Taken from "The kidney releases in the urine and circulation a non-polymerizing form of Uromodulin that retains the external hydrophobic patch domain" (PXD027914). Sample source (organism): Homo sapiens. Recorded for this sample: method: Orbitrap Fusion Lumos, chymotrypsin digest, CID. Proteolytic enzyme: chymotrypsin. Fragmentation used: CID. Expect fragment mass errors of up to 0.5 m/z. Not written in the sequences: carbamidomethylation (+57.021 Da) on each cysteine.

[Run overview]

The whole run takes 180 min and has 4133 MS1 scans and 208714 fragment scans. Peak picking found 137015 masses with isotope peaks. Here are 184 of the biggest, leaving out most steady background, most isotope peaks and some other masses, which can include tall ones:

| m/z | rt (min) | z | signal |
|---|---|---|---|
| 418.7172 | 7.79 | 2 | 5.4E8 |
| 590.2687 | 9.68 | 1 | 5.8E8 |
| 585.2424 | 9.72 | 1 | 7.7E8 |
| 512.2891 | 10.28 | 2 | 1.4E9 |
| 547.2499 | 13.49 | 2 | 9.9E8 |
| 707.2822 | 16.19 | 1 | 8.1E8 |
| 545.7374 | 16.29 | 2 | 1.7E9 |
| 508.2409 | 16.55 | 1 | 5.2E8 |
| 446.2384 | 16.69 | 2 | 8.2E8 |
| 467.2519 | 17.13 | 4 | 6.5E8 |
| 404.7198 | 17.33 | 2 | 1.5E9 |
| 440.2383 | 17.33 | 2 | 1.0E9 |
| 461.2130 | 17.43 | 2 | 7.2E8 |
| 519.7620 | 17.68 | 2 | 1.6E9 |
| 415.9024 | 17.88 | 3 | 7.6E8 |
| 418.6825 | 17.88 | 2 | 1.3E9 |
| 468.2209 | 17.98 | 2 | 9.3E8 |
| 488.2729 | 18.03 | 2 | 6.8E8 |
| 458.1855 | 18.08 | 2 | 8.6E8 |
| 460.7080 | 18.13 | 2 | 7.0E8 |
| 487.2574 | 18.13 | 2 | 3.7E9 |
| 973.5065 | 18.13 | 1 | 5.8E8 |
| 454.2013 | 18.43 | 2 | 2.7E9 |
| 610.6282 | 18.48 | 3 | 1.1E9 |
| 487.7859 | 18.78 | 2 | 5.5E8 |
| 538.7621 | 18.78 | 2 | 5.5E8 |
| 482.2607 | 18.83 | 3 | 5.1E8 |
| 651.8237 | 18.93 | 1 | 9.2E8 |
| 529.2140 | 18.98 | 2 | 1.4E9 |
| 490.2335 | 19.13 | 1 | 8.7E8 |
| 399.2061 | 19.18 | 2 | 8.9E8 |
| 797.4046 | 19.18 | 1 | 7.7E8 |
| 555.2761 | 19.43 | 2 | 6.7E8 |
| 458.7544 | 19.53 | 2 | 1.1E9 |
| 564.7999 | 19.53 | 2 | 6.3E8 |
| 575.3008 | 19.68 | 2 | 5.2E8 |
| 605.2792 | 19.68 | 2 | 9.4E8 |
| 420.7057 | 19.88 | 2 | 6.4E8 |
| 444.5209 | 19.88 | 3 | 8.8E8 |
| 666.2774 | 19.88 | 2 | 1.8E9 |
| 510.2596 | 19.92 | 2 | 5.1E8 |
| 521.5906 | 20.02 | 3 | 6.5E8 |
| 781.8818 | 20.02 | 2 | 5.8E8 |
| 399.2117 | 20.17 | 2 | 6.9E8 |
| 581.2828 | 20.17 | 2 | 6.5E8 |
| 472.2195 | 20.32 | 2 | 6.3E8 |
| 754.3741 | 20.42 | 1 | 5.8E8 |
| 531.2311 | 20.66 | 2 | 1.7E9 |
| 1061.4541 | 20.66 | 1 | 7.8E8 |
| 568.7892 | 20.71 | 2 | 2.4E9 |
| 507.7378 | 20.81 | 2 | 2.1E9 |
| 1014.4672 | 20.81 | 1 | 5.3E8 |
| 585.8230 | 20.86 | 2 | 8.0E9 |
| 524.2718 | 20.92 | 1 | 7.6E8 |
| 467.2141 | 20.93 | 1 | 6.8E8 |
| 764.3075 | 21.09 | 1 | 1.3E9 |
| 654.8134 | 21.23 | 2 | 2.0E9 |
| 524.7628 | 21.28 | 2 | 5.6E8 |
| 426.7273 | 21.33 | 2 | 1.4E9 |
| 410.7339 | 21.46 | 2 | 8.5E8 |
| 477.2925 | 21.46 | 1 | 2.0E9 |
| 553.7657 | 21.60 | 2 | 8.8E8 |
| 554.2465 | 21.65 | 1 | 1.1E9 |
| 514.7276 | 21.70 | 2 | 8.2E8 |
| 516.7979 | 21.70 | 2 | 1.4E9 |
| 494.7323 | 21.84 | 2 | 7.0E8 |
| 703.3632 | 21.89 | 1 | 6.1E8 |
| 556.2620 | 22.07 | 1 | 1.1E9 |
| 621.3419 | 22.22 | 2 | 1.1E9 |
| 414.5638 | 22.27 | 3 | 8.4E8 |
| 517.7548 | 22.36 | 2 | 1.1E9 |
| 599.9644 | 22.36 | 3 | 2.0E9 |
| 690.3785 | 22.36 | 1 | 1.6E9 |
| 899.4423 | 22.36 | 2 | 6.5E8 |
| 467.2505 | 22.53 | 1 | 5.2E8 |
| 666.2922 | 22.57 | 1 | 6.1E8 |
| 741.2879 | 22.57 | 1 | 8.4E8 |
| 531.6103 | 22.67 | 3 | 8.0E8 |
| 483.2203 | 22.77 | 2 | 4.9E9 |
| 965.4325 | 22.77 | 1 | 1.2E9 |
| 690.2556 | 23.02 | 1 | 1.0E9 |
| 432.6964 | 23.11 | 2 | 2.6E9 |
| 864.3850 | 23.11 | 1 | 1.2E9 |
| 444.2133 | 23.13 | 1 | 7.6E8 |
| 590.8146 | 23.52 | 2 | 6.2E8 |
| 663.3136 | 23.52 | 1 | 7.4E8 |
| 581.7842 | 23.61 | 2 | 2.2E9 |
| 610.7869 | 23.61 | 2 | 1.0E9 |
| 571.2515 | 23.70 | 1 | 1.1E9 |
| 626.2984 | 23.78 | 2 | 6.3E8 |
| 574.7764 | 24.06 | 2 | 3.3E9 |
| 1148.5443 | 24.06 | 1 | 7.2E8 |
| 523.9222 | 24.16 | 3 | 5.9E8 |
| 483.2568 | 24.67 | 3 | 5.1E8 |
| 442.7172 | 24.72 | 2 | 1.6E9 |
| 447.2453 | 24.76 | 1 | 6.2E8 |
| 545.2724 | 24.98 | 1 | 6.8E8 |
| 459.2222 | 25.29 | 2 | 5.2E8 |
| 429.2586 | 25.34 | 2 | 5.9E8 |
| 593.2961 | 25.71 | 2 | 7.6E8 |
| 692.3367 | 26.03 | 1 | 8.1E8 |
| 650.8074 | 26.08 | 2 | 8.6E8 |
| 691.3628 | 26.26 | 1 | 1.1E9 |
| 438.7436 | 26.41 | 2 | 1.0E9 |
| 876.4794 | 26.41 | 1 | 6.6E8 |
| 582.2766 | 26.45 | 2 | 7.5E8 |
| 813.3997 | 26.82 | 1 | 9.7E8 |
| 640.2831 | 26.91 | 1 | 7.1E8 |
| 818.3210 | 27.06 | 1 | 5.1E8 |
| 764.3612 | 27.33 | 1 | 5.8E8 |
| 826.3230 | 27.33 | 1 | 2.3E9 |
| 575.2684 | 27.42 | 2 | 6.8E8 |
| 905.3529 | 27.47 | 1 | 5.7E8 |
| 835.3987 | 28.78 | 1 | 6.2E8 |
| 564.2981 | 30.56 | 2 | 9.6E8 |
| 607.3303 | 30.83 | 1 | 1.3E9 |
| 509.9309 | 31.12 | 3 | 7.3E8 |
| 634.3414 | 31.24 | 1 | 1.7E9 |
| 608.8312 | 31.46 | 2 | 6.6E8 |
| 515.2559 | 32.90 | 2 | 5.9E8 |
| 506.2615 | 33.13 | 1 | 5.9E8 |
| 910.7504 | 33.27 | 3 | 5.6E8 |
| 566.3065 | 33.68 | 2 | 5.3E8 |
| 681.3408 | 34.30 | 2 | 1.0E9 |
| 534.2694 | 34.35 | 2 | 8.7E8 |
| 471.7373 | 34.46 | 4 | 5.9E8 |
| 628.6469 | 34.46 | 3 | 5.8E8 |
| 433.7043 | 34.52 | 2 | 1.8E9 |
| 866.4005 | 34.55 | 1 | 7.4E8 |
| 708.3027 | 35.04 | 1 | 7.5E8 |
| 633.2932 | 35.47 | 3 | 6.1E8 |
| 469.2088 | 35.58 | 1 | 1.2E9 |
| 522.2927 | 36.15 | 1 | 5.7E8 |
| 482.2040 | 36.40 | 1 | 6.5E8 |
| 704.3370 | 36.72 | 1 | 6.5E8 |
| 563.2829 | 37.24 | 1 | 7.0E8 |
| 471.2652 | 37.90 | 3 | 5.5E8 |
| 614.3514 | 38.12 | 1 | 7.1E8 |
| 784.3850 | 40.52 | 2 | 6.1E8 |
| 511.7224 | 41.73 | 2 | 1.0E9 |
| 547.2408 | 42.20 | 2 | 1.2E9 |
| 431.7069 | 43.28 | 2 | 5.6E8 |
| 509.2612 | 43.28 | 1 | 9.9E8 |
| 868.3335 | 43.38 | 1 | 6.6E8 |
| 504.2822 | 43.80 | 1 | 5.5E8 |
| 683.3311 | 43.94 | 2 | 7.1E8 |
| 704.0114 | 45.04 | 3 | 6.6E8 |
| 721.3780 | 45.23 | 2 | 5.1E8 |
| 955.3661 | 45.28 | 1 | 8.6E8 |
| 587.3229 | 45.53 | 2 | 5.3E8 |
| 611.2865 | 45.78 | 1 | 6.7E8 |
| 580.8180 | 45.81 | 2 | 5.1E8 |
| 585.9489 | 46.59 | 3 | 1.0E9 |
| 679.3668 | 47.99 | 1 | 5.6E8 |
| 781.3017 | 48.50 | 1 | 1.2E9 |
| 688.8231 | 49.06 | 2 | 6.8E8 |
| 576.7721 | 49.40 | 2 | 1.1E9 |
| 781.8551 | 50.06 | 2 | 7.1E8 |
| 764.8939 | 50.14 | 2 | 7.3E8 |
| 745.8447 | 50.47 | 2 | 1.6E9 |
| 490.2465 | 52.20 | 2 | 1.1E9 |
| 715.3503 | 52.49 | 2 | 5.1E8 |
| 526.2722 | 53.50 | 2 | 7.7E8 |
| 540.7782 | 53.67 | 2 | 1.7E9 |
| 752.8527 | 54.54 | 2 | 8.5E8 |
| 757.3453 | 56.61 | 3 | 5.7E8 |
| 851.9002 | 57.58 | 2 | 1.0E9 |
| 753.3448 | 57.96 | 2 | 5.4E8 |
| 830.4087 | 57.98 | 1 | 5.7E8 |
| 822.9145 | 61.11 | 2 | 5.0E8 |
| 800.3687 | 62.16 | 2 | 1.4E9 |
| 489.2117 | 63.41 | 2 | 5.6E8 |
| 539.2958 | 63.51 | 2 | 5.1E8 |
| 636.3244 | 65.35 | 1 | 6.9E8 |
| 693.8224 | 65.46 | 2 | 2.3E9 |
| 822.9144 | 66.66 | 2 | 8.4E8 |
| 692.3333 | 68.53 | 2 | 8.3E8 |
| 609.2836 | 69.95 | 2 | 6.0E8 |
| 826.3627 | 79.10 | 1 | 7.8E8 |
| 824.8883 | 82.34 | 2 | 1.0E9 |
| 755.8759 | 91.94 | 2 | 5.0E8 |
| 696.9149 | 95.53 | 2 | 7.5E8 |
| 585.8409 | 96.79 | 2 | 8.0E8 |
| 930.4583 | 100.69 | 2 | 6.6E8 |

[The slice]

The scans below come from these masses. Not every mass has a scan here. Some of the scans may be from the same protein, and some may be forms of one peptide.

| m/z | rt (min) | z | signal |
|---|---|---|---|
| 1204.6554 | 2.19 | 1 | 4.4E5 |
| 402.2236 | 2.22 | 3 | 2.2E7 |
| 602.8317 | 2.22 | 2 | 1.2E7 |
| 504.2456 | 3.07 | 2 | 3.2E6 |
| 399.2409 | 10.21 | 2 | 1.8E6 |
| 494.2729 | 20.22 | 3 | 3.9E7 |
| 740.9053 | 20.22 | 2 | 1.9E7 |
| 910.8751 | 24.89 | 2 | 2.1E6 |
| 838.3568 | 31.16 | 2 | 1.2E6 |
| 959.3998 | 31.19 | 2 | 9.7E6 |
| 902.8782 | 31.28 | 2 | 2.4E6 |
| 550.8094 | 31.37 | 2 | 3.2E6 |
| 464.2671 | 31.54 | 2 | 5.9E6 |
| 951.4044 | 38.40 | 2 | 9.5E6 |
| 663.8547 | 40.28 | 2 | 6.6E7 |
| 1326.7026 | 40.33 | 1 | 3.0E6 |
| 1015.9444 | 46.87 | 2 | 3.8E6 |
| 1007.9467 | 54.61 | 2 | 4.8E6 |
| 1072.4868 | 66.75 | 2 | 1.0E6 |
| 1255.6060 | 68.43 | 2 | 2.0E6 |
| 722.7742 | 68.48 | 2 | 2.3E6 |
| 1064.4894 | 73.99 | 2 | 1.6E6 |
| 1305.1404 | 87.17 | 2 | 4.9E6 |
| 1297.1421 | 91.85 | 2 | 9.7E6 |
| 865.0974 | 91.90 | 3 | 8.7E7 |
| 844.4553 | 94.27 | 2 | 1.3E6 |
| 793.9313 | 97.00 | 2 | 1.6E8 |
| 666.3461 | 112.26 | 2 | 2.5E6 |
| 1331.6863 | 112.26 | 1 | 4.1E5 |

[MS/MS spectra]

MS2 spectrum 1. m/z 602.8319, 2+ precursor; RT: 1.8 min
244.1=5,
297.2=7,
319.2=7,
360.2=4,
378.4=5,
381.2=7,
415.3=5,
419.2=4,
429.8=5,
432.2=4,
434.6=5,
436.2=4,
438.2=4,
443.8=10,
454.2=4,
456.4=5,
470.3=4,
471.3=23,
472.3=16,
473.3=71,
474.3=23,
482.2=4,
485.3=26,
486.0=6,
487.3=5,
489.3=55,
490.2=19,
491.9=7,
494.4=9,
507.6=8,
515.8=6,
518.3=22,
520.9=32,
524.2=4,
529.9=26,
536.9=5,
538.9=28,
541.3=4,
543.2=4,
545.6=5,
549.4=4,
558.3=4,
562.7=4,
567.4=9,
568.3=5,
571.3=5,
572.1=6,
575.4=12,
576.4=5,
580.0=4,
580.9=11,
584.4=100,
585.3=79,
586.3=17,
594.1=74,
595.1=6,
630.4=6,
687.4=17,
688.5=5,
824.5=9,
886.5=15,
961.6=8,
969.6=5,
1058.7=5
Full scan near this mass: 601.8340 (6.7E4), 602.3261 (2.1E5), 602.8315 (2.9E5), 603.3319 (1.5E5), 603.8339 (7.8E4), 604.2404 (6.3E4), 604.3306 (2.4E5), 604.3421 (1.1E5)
Top hit: SRHHGPTITAK [99%]
Ions assigned:
244.1	b2
319.2	y3
381.2	b3
415.3	y4-NH3
432.2	y4
443.8	b8²⁺
494.4	b9²⁺
518.3	b4
520.9	b10-H2O²⁺
529.9	b10²⁺
558.3	b5-NH3
575.4	b5
576.4	b5 isotope
594.1	parent-H2O²⁺
630.4	y6
687.4	y7
688.5	y7 isotope
824.5	y8
886.5	b8
961.6	y9
969.6	b9-H2O
1058.7	b10

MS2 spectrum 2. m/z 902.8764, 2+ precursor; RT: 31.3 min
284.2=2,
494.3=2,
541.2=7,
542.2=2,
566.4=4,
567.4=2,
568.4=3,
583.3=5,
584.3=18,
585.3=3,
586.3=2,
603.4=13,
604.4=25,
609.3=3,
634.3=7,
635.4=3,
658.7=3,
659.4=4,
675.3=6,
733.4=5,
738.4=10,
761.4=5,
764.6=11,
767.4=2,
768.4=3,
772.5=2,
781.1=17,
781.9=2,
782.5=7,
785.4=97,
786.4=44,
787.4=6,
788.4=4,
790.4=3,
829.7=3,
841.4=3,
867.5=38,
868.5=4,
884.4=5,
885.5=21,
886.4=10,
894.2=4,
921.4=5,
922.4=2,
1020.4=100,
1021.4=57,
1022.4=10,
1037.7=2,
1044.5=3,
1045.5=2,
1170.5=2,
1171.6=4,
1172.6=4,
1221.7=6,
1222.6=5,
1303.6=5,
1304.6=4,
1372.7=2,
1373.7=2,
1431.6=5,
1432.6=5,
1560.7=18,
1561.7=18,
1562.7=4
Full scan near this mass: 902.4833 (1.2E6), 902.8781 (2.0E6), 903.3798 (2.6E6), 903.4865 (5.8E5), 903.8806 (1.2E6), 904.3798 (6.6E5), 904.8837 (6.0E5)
Top hit: TMADRGECVPGEQEPE [99%]
Ions assigned:
604.4	a6
733.4	a7
761.4	b7
767.4	y7-H2O
768.4	y7-NH3
781.1	b14²⁺
785.4	y7
786.4	y7 isotope
867.5	y8-NH3
868.5	y8-NH3 isotope
884.4	y8
921.4	b8
922.4	b8 isotope
1020.4	b9
1021.4	b9 isotope
1044.5	y9
1045.5	y9 isotope
1303.6	b12
1304.6	b12 isotope
1431.6	b13
1432.6	b13 isotope
1560.7	b14
1561.7	b14 isotope

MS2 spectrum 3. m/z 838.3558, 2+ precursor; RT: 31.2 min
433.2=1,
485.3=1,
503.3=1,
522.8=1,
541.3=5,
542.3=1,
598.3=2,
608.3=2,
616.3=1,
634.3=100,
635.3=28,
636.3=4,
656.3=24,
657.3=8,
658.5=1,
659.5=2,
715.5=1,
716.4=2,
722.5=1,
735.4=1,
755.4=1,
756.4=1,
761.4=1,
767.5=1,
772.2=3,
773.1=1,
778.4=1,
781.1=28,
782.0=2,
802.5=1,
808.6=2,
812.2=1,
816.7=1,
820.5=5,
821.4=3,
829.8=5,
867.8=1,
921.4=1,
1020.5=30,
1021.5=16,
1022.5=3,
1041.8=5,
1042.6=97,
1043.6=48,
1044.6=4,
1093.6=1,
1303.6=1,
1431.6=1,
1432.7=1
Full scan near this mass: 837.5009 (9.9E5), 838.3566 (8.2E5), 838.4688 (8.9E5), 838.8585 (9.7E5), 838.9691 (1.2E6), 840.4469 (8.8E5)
Relative to scan 2, the neutral mass is about 129.04 Da lighter. Recurring here: scan 2's b9 and b14²⁺. Shifted by that mass: that scan's y7 to 656.3 (y6 here).
Top hit: TMADRGECVPGEQEP [99%]
Ions assigned:
541.3	y5-H2O
656.3	y6
657.3	y6 isotope
781.1	b14²⁺
1020.5	b9
1021.5	b9 isotope

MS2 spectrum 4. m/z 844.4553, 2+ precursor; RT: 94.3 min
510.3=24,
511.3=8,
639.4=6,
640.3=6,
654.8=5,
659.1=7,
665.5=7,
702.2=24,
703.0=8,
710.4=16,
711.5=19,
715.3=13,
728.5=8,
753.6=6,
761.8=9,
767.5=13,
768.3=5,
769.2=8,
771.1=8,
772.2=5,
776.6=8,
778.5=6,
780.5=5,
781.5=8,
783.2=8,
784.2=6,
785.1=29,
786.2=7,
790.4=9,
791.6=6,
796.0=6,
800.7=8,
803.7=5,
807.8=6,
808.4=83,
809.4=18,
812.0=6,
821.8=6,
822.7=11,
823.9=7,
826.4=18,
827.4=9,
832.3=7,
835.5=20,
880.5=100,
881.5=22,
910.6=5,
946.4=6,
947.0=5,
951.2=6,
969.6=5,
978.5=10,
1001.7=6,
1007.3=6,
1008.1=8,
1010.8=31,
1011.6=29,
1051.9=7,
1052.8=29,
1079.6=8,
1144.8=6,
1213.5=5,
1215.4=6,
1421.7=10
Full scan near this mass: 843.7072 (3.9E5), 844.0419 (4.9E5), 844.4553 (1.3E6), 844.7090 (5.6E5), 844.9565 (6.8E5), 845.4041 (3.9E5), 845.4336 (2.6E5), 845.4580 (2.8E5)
Top hit: RVVAQGVGIPEDSIFT [90%]
Ions assigned:
710.4	b7
711.5	b14²⁺ or y6
767.5	b8
785.1	b15²⁺
790.4	y7-H2O
808.4	y7
809.4	y7 isotope
835.5	parent-H2O²⁺
880.5	b9
881.5	b9 isotope
978.5	y9
1421.7	b14

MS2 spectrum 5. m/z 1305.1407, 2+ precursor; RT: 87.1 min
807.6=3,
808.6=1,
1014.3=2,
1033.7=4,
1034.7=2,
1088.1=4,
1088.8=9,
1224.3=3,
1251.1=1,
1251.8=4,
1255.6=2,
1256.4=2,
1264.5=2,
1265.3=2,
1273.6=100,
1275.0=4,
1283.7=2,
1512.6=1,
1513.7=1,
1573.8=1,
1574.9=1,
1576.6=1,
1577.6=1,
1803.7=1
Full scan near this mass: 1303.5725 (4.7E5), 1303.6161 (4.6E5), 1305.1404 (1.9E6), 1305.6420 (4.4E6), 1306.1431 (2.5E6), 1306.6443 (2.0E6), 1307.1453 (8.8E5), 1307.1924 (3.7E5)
Top hit: TM[+15.9949]ADRGECVPGEQEPEPILIPRV [60%] / other [40%]
Ions assigned:
807.6	y7
808.6	y7 isotope
1033.7	y9
1034.7	y9 isotope
1088.1	y19²⁺
1273.6	y11-NH3
1576.6	b14
1577.6	b14 isotope

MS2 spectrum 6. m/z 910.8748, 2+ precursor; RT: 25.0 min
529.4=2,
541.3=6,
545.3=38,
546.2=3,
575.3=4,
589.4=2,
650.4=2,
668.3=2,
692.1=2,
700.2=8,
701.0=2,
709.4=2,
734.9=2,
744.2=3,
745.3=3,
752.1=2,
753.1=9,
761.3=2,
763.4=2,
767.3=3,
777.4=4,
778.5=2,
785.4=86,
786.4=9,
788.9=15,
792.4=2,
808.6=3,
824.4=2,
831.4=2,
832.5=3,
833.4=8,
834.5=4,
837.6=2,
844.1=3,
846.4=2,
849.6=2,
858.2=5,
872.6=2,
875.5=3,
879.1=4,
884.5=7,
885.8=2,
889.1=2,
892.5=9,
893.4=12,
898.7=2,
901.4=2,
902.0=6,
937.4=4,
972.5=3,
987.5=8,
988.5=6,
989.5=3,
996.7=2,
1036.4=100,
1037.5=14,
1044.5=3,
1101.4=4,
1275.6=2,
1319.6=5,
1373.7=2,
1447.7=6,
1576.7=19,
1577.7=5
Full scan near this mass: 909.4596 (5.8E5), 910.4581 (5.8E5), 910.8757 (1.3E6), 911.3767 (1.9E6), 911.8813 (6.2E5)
Against scan 2, the neutral mass is about 16.00 Da heavier. Recurring here: scan 2's y7, y8 and y9. Shifted by that mass: scan 2's b7 to 777.4, b8 to 937.4, b9 to 1036.4, b12 to 1319.6, b13 to 1447.7.
Top hit: TM[+15.9949]ADRGECVPGEQEPE [99%]
Ions assigned:
767.3	y7-H2O
777.4	b7
778.5	b7 isotope
785.4	y7
786.4	y7 isotope
788.9	b14²⁺
884.5	y8
902.0	parent-H2O²⁺
937.4	b8
1036.4	b9
1037.5	b9 isotope
1044.5	y9
1319.6	b12
1447.7	b13
1576.7	b14
1577.7	b14 isotope

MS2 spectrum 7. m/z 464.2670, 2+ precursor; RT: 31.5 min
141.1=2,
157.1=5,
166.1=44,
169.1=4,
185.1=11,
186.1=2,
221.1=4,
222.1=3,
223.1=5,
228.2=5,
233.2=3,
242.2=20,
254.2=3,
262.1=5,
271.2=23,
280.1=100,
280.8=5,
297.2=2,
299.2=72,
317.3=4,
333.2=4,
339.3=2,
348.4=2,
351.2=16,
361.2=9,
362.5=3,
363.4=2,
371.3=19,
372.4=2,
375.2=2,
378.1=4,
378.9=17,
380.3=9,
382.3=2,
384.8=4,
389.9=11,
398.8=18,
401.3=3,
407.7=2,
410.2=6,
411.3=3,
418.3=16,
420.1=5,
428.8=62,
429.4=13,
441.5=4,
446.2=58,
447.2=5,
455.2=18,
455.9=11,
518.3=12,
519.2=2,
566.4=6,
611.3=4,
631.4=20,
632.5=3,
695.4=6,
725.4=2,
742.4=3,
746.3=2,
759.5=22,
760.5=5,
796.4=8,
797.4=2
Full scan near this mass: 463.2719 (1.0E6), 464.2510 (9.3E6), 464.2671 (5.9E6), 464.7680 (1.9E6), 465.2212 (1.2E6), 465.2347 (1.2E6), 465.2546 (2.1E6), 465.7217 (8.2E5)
Top hit: APQLRETL [99%]
Ions assigned:
141.1	a2
169.1	b2
233.2	y2
280.1	b3-NH3
297.2	b3
371.3	y6-H2O²⁺
380.3	y6²⁺
398.8	b7²⁺
410.2	b4
428.8	y7²⁺
455.2	parent-H2O²⁺
518.3	y4
519.2	y4 isotope
566.4	b5
631.4	y5
632.5	y5 isotope
695.4	b6
742.4	y6-NH3
759.5	y6
760.5	y6 isotope
796.4	b7
797.4	b7 isotope

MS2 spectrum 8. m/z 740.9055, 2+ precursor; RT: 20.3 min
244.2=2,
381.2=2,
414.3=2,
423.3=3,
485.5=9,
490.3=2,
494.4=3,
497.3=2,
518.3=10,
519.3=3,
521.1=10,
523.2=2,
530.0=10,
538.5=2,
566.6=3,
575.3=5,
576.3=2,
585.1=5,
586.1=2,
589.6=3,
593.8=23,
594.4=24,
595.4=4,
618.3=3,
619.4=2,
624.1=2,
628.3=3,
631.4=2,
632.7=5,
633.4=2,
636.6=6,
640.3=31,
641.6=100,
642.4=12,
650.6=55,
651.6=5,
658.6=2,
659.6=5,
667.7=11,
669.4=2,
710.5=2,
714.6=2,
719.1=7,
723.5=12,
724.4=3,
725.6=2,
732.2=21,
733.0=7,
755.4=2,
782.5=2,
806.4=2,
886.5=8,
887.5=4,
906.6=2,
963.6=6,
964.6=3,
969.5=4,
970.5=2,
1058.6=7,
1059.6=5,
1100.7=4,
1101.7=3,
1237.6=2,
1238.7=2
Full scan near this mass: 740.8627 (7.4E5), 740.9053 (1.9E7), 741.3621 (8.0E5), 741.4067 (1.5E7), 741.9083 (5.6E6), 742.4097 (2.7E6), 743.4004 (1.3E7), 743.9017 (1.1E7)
Compared with scan 1, this peptide measures about 276.15 Da heavier. Shared peaks include scan 1's b2, b3, b4, b5, b8, b10 and b10²⁺. Shifted by that mass: scan 1's y3 to 595.4 (y5 here), y7 to 963.6 (y9 here), y8 to 1100.7 (y10 here), y9 to 1237.6 (y11 here).
Top hit: SRHHGPTITAKLY [99%]
Ions assigned:
244.2	b2
381.2	b3
423.3	y3
485.5	b9-H2O²⁺
494.4	y4
518.3	b4
519.3	b4 isotope
530.0	b10²⁺
575.3	b5
576.3	b5 isotope
593.8	b11²⁺
595.4	y5
641.6	b12-H2O²⁺
650.6	b12²⁺
732.2	parent-H2O²⁺
755.4	b7-H2O
886.5	b8
887.5	b8 isotope
963.6	y9
964.6	y9 isotope
969.5	b9-H2O
1058.6	b10
1059.6	b10 isotope
1100.7	y10
1101.7	y10 isotope
1237.6	y11

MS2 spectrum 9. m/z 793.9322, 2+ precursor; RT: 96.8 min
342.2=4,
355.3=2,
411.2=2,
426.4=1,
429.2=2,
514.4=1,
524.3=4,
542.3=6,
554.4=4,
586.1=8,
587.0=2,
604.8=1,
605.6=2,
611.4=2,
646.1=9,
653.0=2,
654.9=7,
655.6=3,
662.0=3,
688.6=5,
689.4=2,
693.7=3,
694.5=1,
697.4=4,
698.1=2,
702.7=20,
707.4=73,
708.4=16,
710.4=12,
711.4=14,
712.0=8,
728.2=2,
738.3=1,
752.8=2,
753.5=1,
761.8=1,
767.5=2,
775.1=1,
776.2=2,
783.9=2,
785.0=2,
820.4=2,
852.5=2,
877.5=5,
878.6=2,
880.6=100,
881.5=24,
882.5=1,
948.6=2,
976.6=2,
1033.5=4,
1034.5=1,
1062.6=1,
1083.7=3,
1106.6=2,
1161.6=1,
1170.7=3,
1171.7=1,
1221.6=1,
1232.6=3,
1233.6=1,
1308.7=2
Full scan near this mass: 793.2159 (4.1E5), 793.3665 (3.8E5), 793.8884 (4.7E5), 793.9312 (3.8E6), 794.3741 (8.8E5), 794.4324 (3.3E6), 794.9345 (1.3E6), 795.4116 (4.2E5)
Compared with scan 4, the neutral mass is about 101.05 Da lighter. The peaks in common include scan 4's b7, b8 and b9. Shifted by that mass: that scan's y7 to 707.4 (y6 here), y9 to 877.5 (y8 here).
Top hit: RVVAQGVGIPEDSIF [99%]
Ions assigned:
554.4	b5
646.1	b13-H2O²⁺
654.9	b13²⁺
707.4	y6
708.4	y6 isotope
710.4	b7
711.4	b14²⁺
767.5	b8
877.5	y8
878.6	y8 isotope
880.6	b9
881.5	b9 isotope
1033.5	y10
1034.5	y10 isotope
1232.6	y12
1233.6	y12 isotope
1308.7	b13

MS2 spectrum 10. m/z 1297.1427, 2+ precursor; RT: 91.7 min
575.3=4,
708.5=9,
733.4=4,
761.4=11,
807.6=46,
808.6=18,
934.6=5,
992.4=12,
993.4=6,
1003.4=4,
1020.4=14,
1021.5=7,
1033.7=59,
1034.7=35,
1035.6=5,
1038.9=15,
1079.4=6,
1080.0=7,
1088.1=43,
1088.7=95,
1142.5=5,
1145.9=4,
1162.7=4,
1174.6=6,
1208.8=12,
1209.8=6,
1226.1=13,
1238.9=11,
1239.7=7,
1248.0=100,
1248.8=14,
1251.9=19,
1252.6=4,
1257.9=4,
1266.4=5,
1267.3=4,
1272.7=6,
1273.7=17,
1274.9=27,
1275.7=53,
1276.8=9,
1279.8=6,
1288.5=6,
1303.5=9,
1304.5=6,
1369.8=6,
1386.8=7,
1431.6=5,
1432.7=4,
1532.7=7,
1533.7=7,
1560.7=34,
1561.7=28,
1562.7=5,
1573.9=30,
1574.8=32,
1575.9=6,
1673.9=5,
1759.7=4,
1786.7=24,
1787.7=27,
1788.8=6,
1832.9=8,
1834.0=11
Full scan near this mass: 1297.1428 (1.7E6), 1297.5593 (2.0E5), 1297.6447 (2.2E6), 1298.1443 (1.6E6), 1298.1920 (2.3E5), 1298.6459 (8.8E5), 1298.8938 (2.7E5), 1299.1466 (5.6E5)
Relative to scan 2, the neutral mass is about 788.53 Da heavier. Shared peaks include that scan's b7, b9, b12, b13 and b14. Moved by the same mass: that scan's y7 to 1573.9 (y14 here), y9 to 1832.9 (y16 here).
Top hit: TMADRGECVPGEQEPEPILIPRV [99%]
Ions assigned:
575.3	b5
733.4	a7
761.4	b7
807.6	y7
808.6	y7 isotope
992.4	a9
1003.4	b9-NH3
1020.4	b9
1021.5	b9 isotope
1033.7	y9
1034.7	y9 isotope
1088.1	y19²⁺
1162.7	y10
1174.6	b11
1272.7	y11-H2O
1273.7	y11-NH3
1303.5	b12
1304.5	b12 isotope
1431.6	b13
1432.7	b13 isotope
1532.7	a14
1560.7	b14
1561.7	b14 isotope
1573.9	y14
1574.8	y14 isotope
1786.7	b16
1787.7	b16 isotope
1832.9	y16
1834.0	y16 isotope

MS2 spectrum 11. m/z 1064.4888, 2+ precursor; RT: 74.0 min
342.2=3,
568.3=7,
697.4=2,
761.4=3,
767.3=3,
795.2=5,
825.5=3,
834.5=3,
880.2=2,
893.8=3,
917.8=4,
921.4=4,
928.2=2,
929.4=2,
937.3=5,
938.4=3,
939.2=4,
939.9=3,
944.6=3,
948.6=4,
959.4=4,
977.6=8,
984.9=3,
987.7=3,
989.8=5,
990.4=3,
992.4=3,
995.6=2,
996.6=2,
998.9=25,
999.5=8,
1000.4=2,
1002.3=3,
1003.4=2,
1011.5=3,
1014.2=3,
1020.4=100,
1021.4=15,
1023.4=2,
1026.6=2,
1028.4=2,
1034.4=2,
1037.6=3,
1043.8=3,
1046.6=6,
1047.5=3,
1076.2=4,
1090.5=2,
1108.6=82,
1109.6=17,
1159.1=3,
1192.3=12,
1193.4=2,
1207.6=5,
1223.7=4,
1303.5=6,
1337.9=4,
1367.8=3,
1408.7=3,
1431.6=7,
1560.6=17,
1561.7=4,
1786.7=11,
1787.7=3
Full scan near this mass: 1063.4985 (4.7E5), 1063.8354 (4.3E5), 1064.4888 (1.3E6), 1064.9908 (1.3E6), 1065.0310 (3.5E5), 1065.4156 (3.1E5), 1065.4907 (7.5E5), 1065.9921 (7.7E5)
Against scan 2, the neutral mass is about 323.22 Da heavier. Shared peaks include that scan's b7, b8, b9, b12, b13 and b14. Moved by the same mass: scan 2's y7 to 1108.6 (y10 here), y8 to 1207.6 (y11 here), y9 to 1367.8 (y12 here).
Top hit: TMADRGECVPGEQEPEPIL [99%]
Ions assigned:
342.2	y3
568.3	y5
697.4	y6
761.4	b7
825.5	y7
921.4	b8
948.6	y17²⁺
992.4	a9
998.9	b18²⁺
1011.5	y9
1020.4	b9
1021.4	b9 isotope
1090.5	y10-H2O
1108.6	y10
1109.6	y10 isotope
1207.6	y11
1303.5	b12
1367.8	y12
1431.6	b13
1560.6	b14
1561.7	b14 isotope
1786.7	b16
1787.7	b16 isotope

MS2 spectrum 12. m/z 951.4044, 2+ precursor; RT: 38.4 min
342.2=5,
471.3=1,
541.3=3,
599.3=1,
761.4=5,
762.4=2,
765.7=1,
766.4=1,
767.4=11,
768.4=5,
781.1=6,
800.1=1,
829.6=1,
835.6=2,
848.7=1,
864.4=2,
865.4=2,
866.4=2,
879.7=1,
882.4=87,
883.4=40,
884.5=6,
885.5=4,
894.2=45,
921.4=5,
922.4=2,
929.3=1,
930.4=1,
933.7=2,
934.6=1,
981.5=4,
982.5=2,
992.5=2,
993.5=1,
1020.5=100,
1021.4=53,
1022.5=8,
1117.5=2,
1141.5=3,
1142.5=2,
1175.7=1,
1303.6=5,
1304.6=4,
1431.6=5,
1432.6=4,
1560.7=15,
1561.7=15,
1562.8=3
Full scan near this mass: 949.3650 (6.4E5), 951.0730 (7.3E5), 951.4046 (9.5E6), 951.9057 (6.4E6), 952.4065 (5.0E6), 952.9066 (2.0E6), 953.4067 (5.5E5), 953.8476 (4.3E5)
Compared with scan 2, this peptide measures about 97.06 Da heavier. Shared peaks include scan 2's b7, b8, b9, b12, b13 and b14. Moved by the same mass: that scan's y7 to 882.4 (y8 here), y8 to 981.5 (y9 here), y9 to 1141.5 (y10 here).
Top hit: TMADRGECVPGEQEPEP [99%]
Ions assigned:
342.2	y3
471.3	y4
599.3	y5
761.4	b7
762.4	b7 isotope
767.4	y7-H2O
835.6	y15²⁺
864.4	y8-H2O
882.4	y8
883.4	y8 isotope
894.2	b16²⁺
921.4	b8
922.4	b8 isotope
981.5	y9
982.5	y9 isotope
992.5	a9
1020.5	b9
1021.4	b9 isotope
1141.5	y10
1142.5	y10 isotope
1303.6	b12
1304.6	b12 isotope
1431.6	b13
1432.6	b13 isotope
1560.7	b14
1561.7	b14 isotope

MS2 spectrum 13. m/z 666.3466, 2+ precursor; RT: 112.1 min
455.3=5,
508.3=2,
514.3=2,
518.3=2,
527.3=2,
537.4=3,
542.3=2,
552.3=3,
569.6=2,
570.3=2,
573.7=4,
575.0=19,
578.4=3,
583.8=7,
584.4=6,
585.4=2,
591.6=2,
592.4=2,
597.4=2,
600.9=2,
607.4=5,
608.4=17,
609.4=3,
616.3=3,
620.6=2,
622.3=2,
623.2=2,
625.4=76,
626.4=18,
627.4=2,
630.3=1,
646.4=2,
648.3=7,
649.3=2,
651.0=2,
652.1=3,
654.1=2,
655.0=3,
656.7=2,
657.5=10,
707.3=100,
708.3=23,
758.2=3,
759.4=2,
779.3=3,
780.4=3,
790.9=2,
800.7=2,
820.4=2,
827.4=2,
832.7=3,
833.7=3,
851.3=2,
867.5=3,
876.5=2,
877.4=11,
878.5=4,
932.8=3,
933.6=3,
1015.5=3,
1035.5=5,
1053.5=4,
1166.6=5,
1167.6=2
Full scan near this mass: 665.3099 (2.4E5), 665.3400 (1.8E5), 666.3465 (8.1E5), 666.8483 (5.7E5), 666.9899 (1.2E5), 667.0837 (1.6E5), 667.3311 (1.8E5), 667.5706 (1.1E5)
Relative to scan 9, this peptide measures about 255.17 Da lighter. The peaks in common include scan 9's y6 and y8. Shifted by that mass: that scan's b7 to 455.3 (b5 here), b9 to 625.4 (b7 here), b13 to 1053.5 (b11 here).
Top hit: VAQGVGIPEDSIF [99%]
Ions assigned:
455.3	b5
597.4	a7
607.4	b7-H2O
608.4	b7-NH3
609.4	b7-NH3 isotope
625.4	b7
626.4	b7 isotope
657.5	parent-H2O²⁺
707.3	y6
708.3	y6 isotope
877.4	y8
878.5	y8 isotope
1015.5	y10-H2O
1035.5	b11-H2O
1053.5	b11
1166.6	b12
1167.6	b12 isotope

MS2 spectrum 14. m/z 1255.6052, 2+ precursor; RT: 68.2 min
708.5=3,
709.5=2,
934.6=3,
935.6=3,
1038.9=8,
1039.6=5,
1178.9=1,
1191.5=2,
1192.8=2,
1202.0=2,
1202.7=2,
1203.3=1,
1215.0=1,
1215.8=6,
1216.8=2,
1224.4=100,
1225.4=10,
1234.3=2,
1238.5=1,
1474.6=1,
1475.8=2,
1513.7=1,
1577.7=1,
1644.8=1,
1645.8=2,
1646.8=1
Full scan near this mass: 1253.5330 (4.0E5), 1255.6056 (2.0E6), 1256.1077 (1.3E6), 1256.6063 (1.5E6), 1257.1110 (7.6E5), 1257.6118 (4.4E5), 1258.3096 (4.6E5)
Top hit: TM[+15.9949]ADRGECVPGEQEPEPILIPR [60%] / other [40%]
Ions assigned:
708.5	y6
934.6	y8
1038.9	y18²⁺
1191.5	y10

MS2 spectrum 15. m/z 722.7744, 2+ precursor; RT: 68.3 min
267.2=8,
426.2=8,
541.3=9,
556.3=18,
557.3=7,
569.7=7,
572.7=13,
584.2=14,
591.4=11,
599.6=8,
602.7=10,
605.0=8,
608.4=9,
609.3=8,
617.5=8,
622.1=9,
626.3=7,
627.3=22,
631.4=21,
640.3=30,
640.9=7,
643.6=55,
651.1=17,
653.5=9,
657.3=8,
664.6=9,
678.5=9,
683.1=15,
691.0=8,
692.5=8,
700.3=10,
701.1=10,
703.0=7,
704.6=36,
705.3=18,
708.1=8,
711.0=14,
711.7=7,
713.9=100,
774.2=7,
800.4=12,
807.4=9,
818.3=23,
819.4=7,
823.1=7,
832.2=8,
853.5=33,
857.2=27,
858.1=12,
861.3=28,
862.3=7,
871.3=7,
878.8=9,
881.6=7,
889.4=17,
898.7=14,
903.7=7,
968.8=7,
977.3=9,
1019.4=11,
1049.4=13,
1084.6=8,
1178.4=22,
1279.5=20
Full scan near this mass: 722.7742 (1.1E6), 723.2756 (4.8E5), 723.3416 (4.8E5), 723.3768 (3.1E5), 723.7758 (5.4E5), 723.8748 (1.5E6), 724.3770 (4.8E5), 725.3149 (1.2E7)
Top hit: FYN[+0.9840]GTSM[+15.9949]ACETF [95%]
Ions assigned:
267.2	y2
426.2	b3
556.3	y4
557.3	y4 isotope
584.2	b5
627.3	y5
713.9	parent-H2O²⁺
774.2	y6
818.3	b7
819.4	b7 isotope
861.3	y7
862.3	y7 isotope
871.3	b8-H2O
889.4	b8
1019.4	y9
1049.4	b9
1178.4	b10
1279.5	b11

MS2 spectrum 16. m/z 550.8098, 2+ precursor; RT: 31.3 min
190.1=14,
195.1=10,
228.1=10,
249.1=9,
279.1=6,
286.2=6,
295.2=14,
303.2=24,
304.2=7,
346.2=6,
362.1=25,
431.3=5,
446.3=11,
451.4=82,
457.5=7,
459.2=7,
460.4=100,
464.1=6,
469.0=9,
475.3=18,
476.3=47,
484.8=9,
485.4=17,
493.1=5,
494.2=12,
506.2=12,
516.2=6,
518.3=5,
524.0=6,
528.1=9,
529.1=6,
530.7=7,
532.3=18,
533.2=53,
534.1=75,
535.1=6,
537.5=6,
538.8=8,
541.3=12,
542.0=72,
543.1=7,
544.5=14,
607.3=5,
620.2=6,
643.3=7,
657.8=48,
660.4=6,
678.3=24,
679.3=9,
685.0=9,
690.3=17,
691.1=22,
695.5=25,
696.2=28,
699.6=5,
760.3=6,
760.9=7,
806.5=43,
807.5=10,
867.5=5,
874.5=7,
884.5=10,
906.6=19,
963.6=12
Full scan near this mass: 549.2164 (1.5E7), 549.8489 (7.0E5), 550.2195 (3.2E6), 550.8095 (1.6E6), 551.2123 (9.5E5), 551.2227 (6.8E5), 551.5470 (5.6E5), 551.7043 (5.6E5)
Compared with scan 8, the neutral mass is about 380.19 Da lighter. Shared peaks include that scan's y4 and y9. Moved by the same mass, divided by the ion's charge: that scan's b5 to 195.1 (b2 here), b8 to 506.2 (b5 here), b10 to 678.3 (b7 here), b12²⁺ to 460.4 (b9²⁺ here).
Top hit: HGPTITAKLY [99%]
Ions assigned:
195.1	b2
295.2	y2
460.4	b9²⁺
476.3	y4-H2O
494.2	y4
506.2	b5
542.0	parent-H2O²⁺
607.3	b6
660.4	b7-H2O
678.3	b7
679.3	b7 isotope
806.5	b8
807.5	b8 isotope
906.6	y8
963.6	y9

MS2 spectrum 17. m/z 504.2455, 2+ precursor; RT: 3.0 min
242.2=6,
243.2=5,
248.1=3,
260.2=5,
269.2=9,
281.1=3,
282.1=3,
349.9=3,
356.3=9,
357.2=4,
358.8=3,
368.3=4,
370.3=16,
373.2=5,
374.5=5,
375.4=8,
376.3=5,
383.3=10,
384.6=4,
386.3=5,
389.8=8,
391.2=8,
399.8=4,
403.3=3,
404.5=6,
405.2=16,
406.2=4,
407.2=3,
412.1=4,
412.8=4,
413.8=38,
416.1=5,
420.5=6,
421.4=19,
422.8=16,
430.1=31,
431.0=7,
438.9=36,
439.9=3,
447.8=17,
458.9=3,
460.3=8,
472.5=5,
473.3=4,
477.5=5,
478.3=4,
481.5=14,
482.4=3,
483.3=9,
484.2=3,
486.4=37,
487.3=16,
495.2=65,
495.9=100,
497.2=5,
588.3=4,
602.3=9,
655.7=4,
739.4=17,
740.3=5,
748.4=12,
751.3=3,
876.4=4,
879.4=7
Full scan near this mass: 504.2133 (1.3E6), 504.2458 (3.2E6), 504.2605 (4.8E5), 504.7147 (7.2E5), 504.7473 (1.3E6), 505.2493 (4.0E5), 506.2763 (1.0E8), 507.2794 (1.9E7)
Top hit: KKEDSCQL [99%]
Ions assigned:
260.2	y2
368.3	b3-H2O
386.3	b3
438.9	b7²⁺
483.3	b4-H2O
495.2	parent-H2O²⁺
588.3	b5
748.4	b6
751.3	y6
876.4	b7
879.4	y7

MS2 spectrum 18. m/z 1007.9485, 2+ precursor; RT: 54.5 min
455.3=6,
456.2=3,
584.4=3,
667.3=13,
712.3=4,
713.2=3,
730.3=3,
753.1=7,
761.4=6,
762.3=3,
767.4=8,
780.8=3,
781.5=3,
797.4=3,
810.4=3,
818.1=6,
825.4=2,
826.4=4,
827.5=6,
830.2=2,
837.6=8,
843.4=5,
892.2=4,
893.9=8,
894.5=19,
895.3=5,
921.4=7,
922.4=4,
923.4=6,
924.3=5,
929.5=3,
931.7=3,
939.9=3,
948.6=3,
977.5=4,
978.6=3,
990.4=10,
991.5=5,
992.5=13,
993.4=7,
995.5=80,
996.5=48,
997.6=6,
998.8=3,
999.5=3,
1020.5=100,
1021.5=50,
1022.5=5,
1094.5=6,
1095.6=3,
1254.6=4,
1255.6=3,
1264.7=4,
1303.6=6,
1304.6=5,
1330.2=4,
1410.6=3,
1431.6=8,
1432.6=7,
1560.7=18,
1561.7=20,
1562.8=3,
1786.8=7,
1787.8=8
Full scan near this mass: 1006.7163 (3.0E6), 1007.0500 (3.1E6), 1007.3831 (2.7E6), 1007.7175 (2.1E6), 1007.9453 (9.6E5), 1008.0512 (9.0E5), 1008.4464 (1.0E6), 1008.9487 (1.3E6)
Compared with scan 11, the neutral mass is about 113.08 Da lighter. Shared peaks include scan 11's b7, b8, b9, b12, b13, b14 and b16. Moved by the same mass: that scan's y5 to 455.3 (y4 here), y6 to 584.4 (y5 here), y7 to 712.3 (y6 here), y10 to 995.5 (y9 here), y11 to 1094.5 (y10 here).
Top hit: TMADRGECVPGEQEPEPI [90%]
Ions assigned:
455.3	y4
456.2	y4 isotope
584.4	y5
712.3	y6
761.4	b7
762.3	b7 isotope
921.4	b8
922.4	b8 isotope
977.5	y9-H2O
992.5	a9
995.5	y9
996.5	y9 isotope
1020.5	b9
1021.5	b9 isotope
1094.5	y10
1095.6	y10 isotope
1254.6	y11
1255.6	y11 isotope
1303.6	b12
1304.6	b12 isotope
1431.6	b13
1432.6	b13 isotope
1560.7	b14
1561.7	b14 isotope
1786.8	b16
1787.8	b16 isotope

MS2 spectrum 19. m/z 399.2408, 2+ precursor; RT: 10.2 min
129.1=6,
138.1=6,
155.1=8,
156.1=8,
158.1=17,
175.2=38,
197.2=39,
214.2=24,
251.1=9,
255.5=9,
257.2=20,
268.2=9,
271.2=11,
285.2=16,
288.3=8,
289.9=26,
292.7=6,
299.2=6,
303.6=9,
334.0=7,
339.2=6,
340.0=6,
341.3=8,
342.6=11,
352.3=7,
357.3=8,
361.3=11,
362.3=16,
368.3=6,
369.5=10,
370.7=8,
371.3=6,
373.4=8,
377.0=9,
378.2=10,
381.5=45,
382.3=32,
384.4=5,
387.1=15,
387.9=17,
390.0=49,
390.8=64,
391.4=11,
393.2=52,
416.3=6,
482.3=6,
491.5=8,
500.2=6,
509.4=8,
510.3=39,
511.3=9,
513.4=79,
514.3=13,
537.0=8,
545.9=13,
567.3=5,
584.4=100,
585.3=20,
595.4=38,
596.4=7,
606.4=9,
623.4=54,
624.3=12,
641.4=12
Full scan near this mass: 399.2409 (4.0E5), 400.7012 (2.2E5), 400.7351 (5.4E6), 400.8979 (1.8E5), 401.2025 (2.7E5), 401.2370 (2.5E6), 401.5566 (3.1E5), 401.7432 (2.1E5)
Top hit: GRAPQLR [99%]
Ions assigned:
175.2	y1
197.2	b2-NH3
214.2	b2
257.2	a3
268.2	b3-NH3
271.2	y2-NH3
285.2	b3
288.3	y2
292.7	y5²⁺
390.0	parent-H2O²⁺
416.3	y3
482.3	a5
510.3	b5
511.3	b5 isotope
513.4	y4
514.3	y4 isotope
567.3	y5-NH3
584.4	y5
585.3	y5 isotope
606.4	b6-NH3
623.4	b6
624.3	b6 isotope

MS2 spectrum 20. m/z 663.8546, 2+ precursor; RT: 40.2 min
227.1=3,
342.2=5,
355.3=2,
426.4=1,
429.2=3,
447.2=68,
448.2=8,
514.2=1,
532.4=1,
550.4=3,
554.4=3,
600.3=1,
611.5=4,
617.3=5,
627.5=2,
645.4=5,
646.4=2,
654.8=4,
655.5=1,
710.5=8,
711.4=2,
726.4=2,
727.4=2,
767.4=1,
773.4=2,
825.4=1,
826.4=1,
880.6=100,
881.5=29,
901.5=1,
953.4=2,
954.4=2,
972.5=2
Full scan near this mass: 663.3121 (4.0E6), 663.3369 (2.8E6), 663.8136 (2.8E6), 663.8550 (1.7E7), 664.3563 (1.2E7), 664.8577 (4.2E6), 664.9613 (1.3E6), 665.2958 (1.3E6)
Compared with scan 9, the neutral mass is about 260.16 Da lighter. The peaks in common include scan 9's b5, b7, b8 and b9. Moved by the same mass: that scan's y6 to 447.2 (y4 here), y8 to 617.3 (y6 here), y10 to 773.4 (y8 here), y12 to 972.5 (y10 here).
Top hit: RVVAQGVGIPEDS [99%]
Ions assigned:
355.3	b3
429.2	y4-H2O
447.2	y4
448.2	y4 isotope
554.4	b5
611.5	b6
617.3	y6
654.8	parent-H2O²⁺
710.5	b7
711.4	b7 isotope
767.4	b8
773.4	y8
880.6	b9
881.5	b9 isotope
954.4	y10-H2O
972.5	y10

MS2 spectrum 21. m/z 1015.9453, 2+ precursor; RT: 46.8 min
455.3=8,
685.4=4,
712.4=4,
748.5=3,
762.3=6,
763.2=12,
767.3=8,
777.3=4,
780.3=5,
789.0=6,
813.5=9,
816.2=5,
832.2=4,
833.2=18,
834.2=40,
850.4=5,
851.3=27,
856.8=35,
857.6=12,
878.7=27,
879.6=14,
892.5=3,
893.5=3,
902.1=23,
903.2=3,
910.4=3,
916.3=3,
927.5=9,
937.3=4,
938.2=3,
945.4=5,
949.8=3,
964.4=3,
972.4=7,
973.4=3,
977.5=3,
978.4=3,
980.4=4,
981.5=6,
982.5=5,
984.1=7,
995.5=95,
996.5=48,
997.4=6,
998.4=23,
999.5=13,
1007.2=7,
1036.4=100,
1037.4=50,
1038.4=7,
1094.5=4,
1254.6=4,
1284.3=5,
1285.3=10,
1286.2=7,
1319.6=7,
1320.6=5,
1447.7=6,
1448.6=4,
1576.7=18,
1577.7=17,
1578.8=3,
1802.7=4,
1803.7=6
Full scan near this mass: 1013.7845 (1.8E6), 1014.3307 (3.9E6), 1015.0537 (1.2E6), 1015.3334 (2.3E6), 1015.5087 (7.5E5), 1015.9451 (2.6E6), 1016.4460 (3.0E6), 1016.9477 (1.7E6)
Against scan 18, this peptide measures about 15.99 Da heavier. Shared peaks include that scan's y4, y6, y9, y10 and y11. Moved by the same mass: scan 18's b7 to 777.3, b8 to 937.3, b9 to 1036.4, b12 to 1319.6, b13 to 1447.7.
Top hit: TM[+15.9949]ADRGECVPGEQEPEPI [90%]
Ions assigned:
455.3	y4
712.4	y6
777.3	b7
856.8	y15²⁺
902.1	b16²⁺
937.3	b8
938.2	b8 isotope
977.5	y9-H2O
995.5	y9
996.5	y9 isotope
1036.4	b9
1037.4	b9 isotope
1094.5	y10
1254.6	y11
1319.6	b12
1320.6	b12 isotope
1447.7	b13
1448.6	b13 isotope
1576.7	b14
1577.7	b14 isotope
1802.7	b16

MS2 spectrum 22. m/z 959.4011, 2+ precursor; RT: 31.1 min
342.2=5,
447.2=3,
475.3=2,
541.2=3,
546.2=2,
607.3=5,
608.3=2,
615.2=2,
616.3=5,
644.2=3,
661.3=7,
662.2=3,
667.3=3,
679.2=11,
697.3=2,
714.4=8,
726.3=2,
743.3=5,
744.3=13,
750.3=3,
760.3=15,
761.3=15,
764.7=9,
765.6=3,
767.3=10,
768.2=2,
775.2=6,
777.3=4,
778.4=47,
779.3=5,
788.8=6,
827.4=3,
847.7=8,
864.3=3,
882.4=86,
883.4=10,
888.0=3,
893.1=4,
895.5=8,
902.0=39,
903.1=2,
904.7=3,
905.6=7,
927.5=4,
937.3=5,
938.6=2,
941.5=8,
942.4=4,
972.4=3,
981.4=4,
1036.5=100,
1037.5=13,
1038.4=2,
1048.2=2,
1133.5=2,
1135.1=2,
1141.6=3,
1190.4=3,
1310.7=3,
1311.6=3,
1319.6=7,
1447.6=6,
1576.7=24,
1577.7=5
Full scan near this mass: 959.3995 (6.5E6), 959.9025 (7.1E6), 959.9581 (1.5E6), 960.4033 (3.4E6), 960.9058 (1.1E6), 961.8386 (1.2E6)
Relative to scan 12, this peptide measures about 15.99 Da heavier. Recurring here: that scan's y3, y8, y9 and y10. Shifted by that mass: that scan's b7 to 777.3, b8 to 937.3, b9 to 1036.5, b12 to 1319.6, b13 to 1447.6.
Top hit: TM[+15.9949]ADRGECVPGEQEPEP [99%]
Ions assigned:
342.2	y3
760.3	b7-NH3
767.3	y7-H2O
777.3	b7
864.3	y8-H2O
882.4	y8
883.4	y8 isotope
902.0	b16²⁺
937.3	b8
981.4	y9
1036.5	b9
1037.5	b9 isotope
1133.5	b10
1141.6	y10
1190.4	b11
1319.6	b12
1447.6	b13
1576.7	b14
1577.7	b14 isotope

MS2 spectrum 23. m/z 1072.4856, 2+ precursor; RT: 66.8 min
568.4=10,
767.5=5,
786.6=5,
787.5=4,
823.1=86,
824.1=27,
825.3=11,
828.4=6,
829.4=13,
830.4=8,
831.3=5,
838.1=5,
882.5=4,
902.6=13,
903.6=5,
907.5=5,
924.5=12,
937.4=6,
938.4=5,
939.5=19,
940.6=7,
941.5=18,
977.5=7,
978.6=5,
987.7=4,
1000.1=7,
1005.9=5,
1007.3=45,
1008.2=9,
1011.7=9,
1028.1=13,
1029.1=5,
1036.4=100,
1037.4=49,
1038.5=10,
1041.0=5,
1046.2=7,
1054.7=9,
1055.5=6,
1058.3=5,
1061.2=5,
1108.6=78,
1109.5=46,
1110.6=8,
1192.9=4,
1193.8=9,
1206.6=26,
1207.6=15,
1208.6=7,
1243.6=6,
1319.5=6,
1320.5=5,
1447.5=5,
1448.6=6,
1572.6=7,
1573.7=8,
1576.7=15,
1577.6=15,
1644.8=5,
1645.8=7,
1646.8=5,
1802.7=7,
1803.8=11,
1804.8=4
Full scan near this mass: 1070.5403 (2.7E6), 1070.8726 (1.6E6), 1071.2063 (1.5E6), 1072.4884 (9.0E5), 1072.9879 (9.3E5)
Compared with scan 11, this peptide measures about 15.99 Da heavier. Shared peaks include scan 11's y5, y9, y10 and y11. Shifted by that mass: that scan's b8 to 937.4, b9 to 1036.4, b12 to 1319.5, b13 to 1447.5, b14 to 1576.7.
Top hit: TM[+15.9949]ADRGECVPGEQEPEPIL [90%]
Ions assigned:
568.4	y5
937.4	b8
939.5	y17-H2O²⁺
1007.3	b18²⁺
1011.7	y9
1036.4	b9
1037.4	b9 isotope
1108.6	y10
1109.5	y10 isotope
1207.6	y11
1208.6	y11 isotope
1319.5	b12
1320.5	b12 isotope
1447.5	b13
1448.6	b13 isotope
1576.7	b14
1577.6	b14 isotope
1645.8	a15
1802.7	b16

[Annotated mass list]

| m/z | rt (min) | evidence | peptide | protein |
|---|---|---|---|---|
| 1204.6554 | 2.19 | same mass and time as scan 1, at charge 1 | SRHHGPTITAK | AMBP |
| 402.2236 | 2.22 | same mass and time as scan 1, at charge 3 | SRHHGPTITAK | AMBP |
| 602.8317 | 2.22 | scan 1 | SRHHGPTITAK | AMBP |
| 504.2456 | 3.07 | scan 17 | KKEDSCQL | AMBP |
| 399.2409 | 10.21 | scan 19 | GRAPQLR | AMBP |
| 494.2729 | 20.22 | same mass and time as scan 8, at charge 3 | SRHHGPTITAKLY | AMBP |
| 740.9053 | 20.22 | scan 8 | SRHHGPTITAKLY | AMBP |
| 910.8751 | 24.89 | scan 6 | TM[+15.9949]ADRGECVPGEQEPE | AMBP |
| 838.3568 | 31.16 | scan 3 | TMADRGECVPGEQEP | AMBP |
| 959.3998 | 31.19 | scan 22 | TM[+15.9949]ADRGECVPGEQEPEP | AMBP |
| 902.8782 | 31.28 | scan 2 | TMADRGECVPGEQEPE | AMBP |
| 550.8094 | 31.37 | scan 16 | HGPTITAKLY | AMBP |
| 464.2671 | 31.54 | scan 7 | APQLRETL | AMBP |
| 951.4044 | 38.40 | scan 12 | TMADRGECVPGEQEPEP | AMBP |
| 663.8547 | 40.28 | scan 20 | RVVAQGVGIPEDS | AMBP |
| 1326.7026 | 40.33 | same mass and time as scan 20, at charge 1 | RVVAQGVGIPEDS | AMBP |
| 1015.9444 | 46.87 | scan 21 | TM[+15.9949]ADRGECVPGEQEPEPI | AMBP |
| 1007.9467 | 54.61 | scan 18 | TMADRGECVPGEQEPEPI | AMBP |
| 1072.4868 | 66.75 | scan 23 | TM[+15.9949]ADRGECVPGEQEPEPIL | AMBP |
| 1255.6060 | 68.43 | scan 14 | TM[+15.9949]ADRGECVPGEQEPEPILIPR (uncertain) | AMBP, if the peptide is right |
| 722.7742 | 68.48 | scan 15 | FYN[+0.9840]GTSM[+15.9949]ACETF | AMBP |
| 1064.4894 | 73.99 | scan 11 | TMADRGECVPGEQEPEPIL | AMBP |
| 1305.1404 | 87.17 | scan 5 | TM[+15.9949]ADRGECVPGEQEPEPILIPRV (uncertain) | AMBP, if the peptide is right |
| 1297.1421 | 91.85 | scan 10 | TMADRGECVPGEQEPEPILIPRV | AMBP |
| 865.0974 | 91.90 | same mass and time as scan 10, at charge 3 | TMADRGECVPGEQEPEPILIPRV | AMBP |
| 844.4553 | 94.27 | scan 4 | RVVAQGVGIPEDSIFT | AMBP |
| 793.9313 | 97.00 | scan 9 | RVVAQGVGIPEDSIF | AMBP |
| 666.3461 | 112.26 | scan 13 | VAQGVGIPEDSIF | AMBP |
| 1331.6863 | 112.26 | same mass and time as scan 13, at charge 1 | VAQGVGIPEDSIF | AMBP |

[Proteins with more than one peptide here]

- Scans 1, 2, 3, 4, 6, 7, 8, 9, 10, 11, 12, 13, 15, 16, 17, 18, 19, 20, 21, 22 and 23: 17 peptides of Protein AMBP (AMBP, P02760). These scans cover residues 139-161, 166-203, 226-233 and 248-259 of its 352 residues. Scans 5 and 14 may belong here too.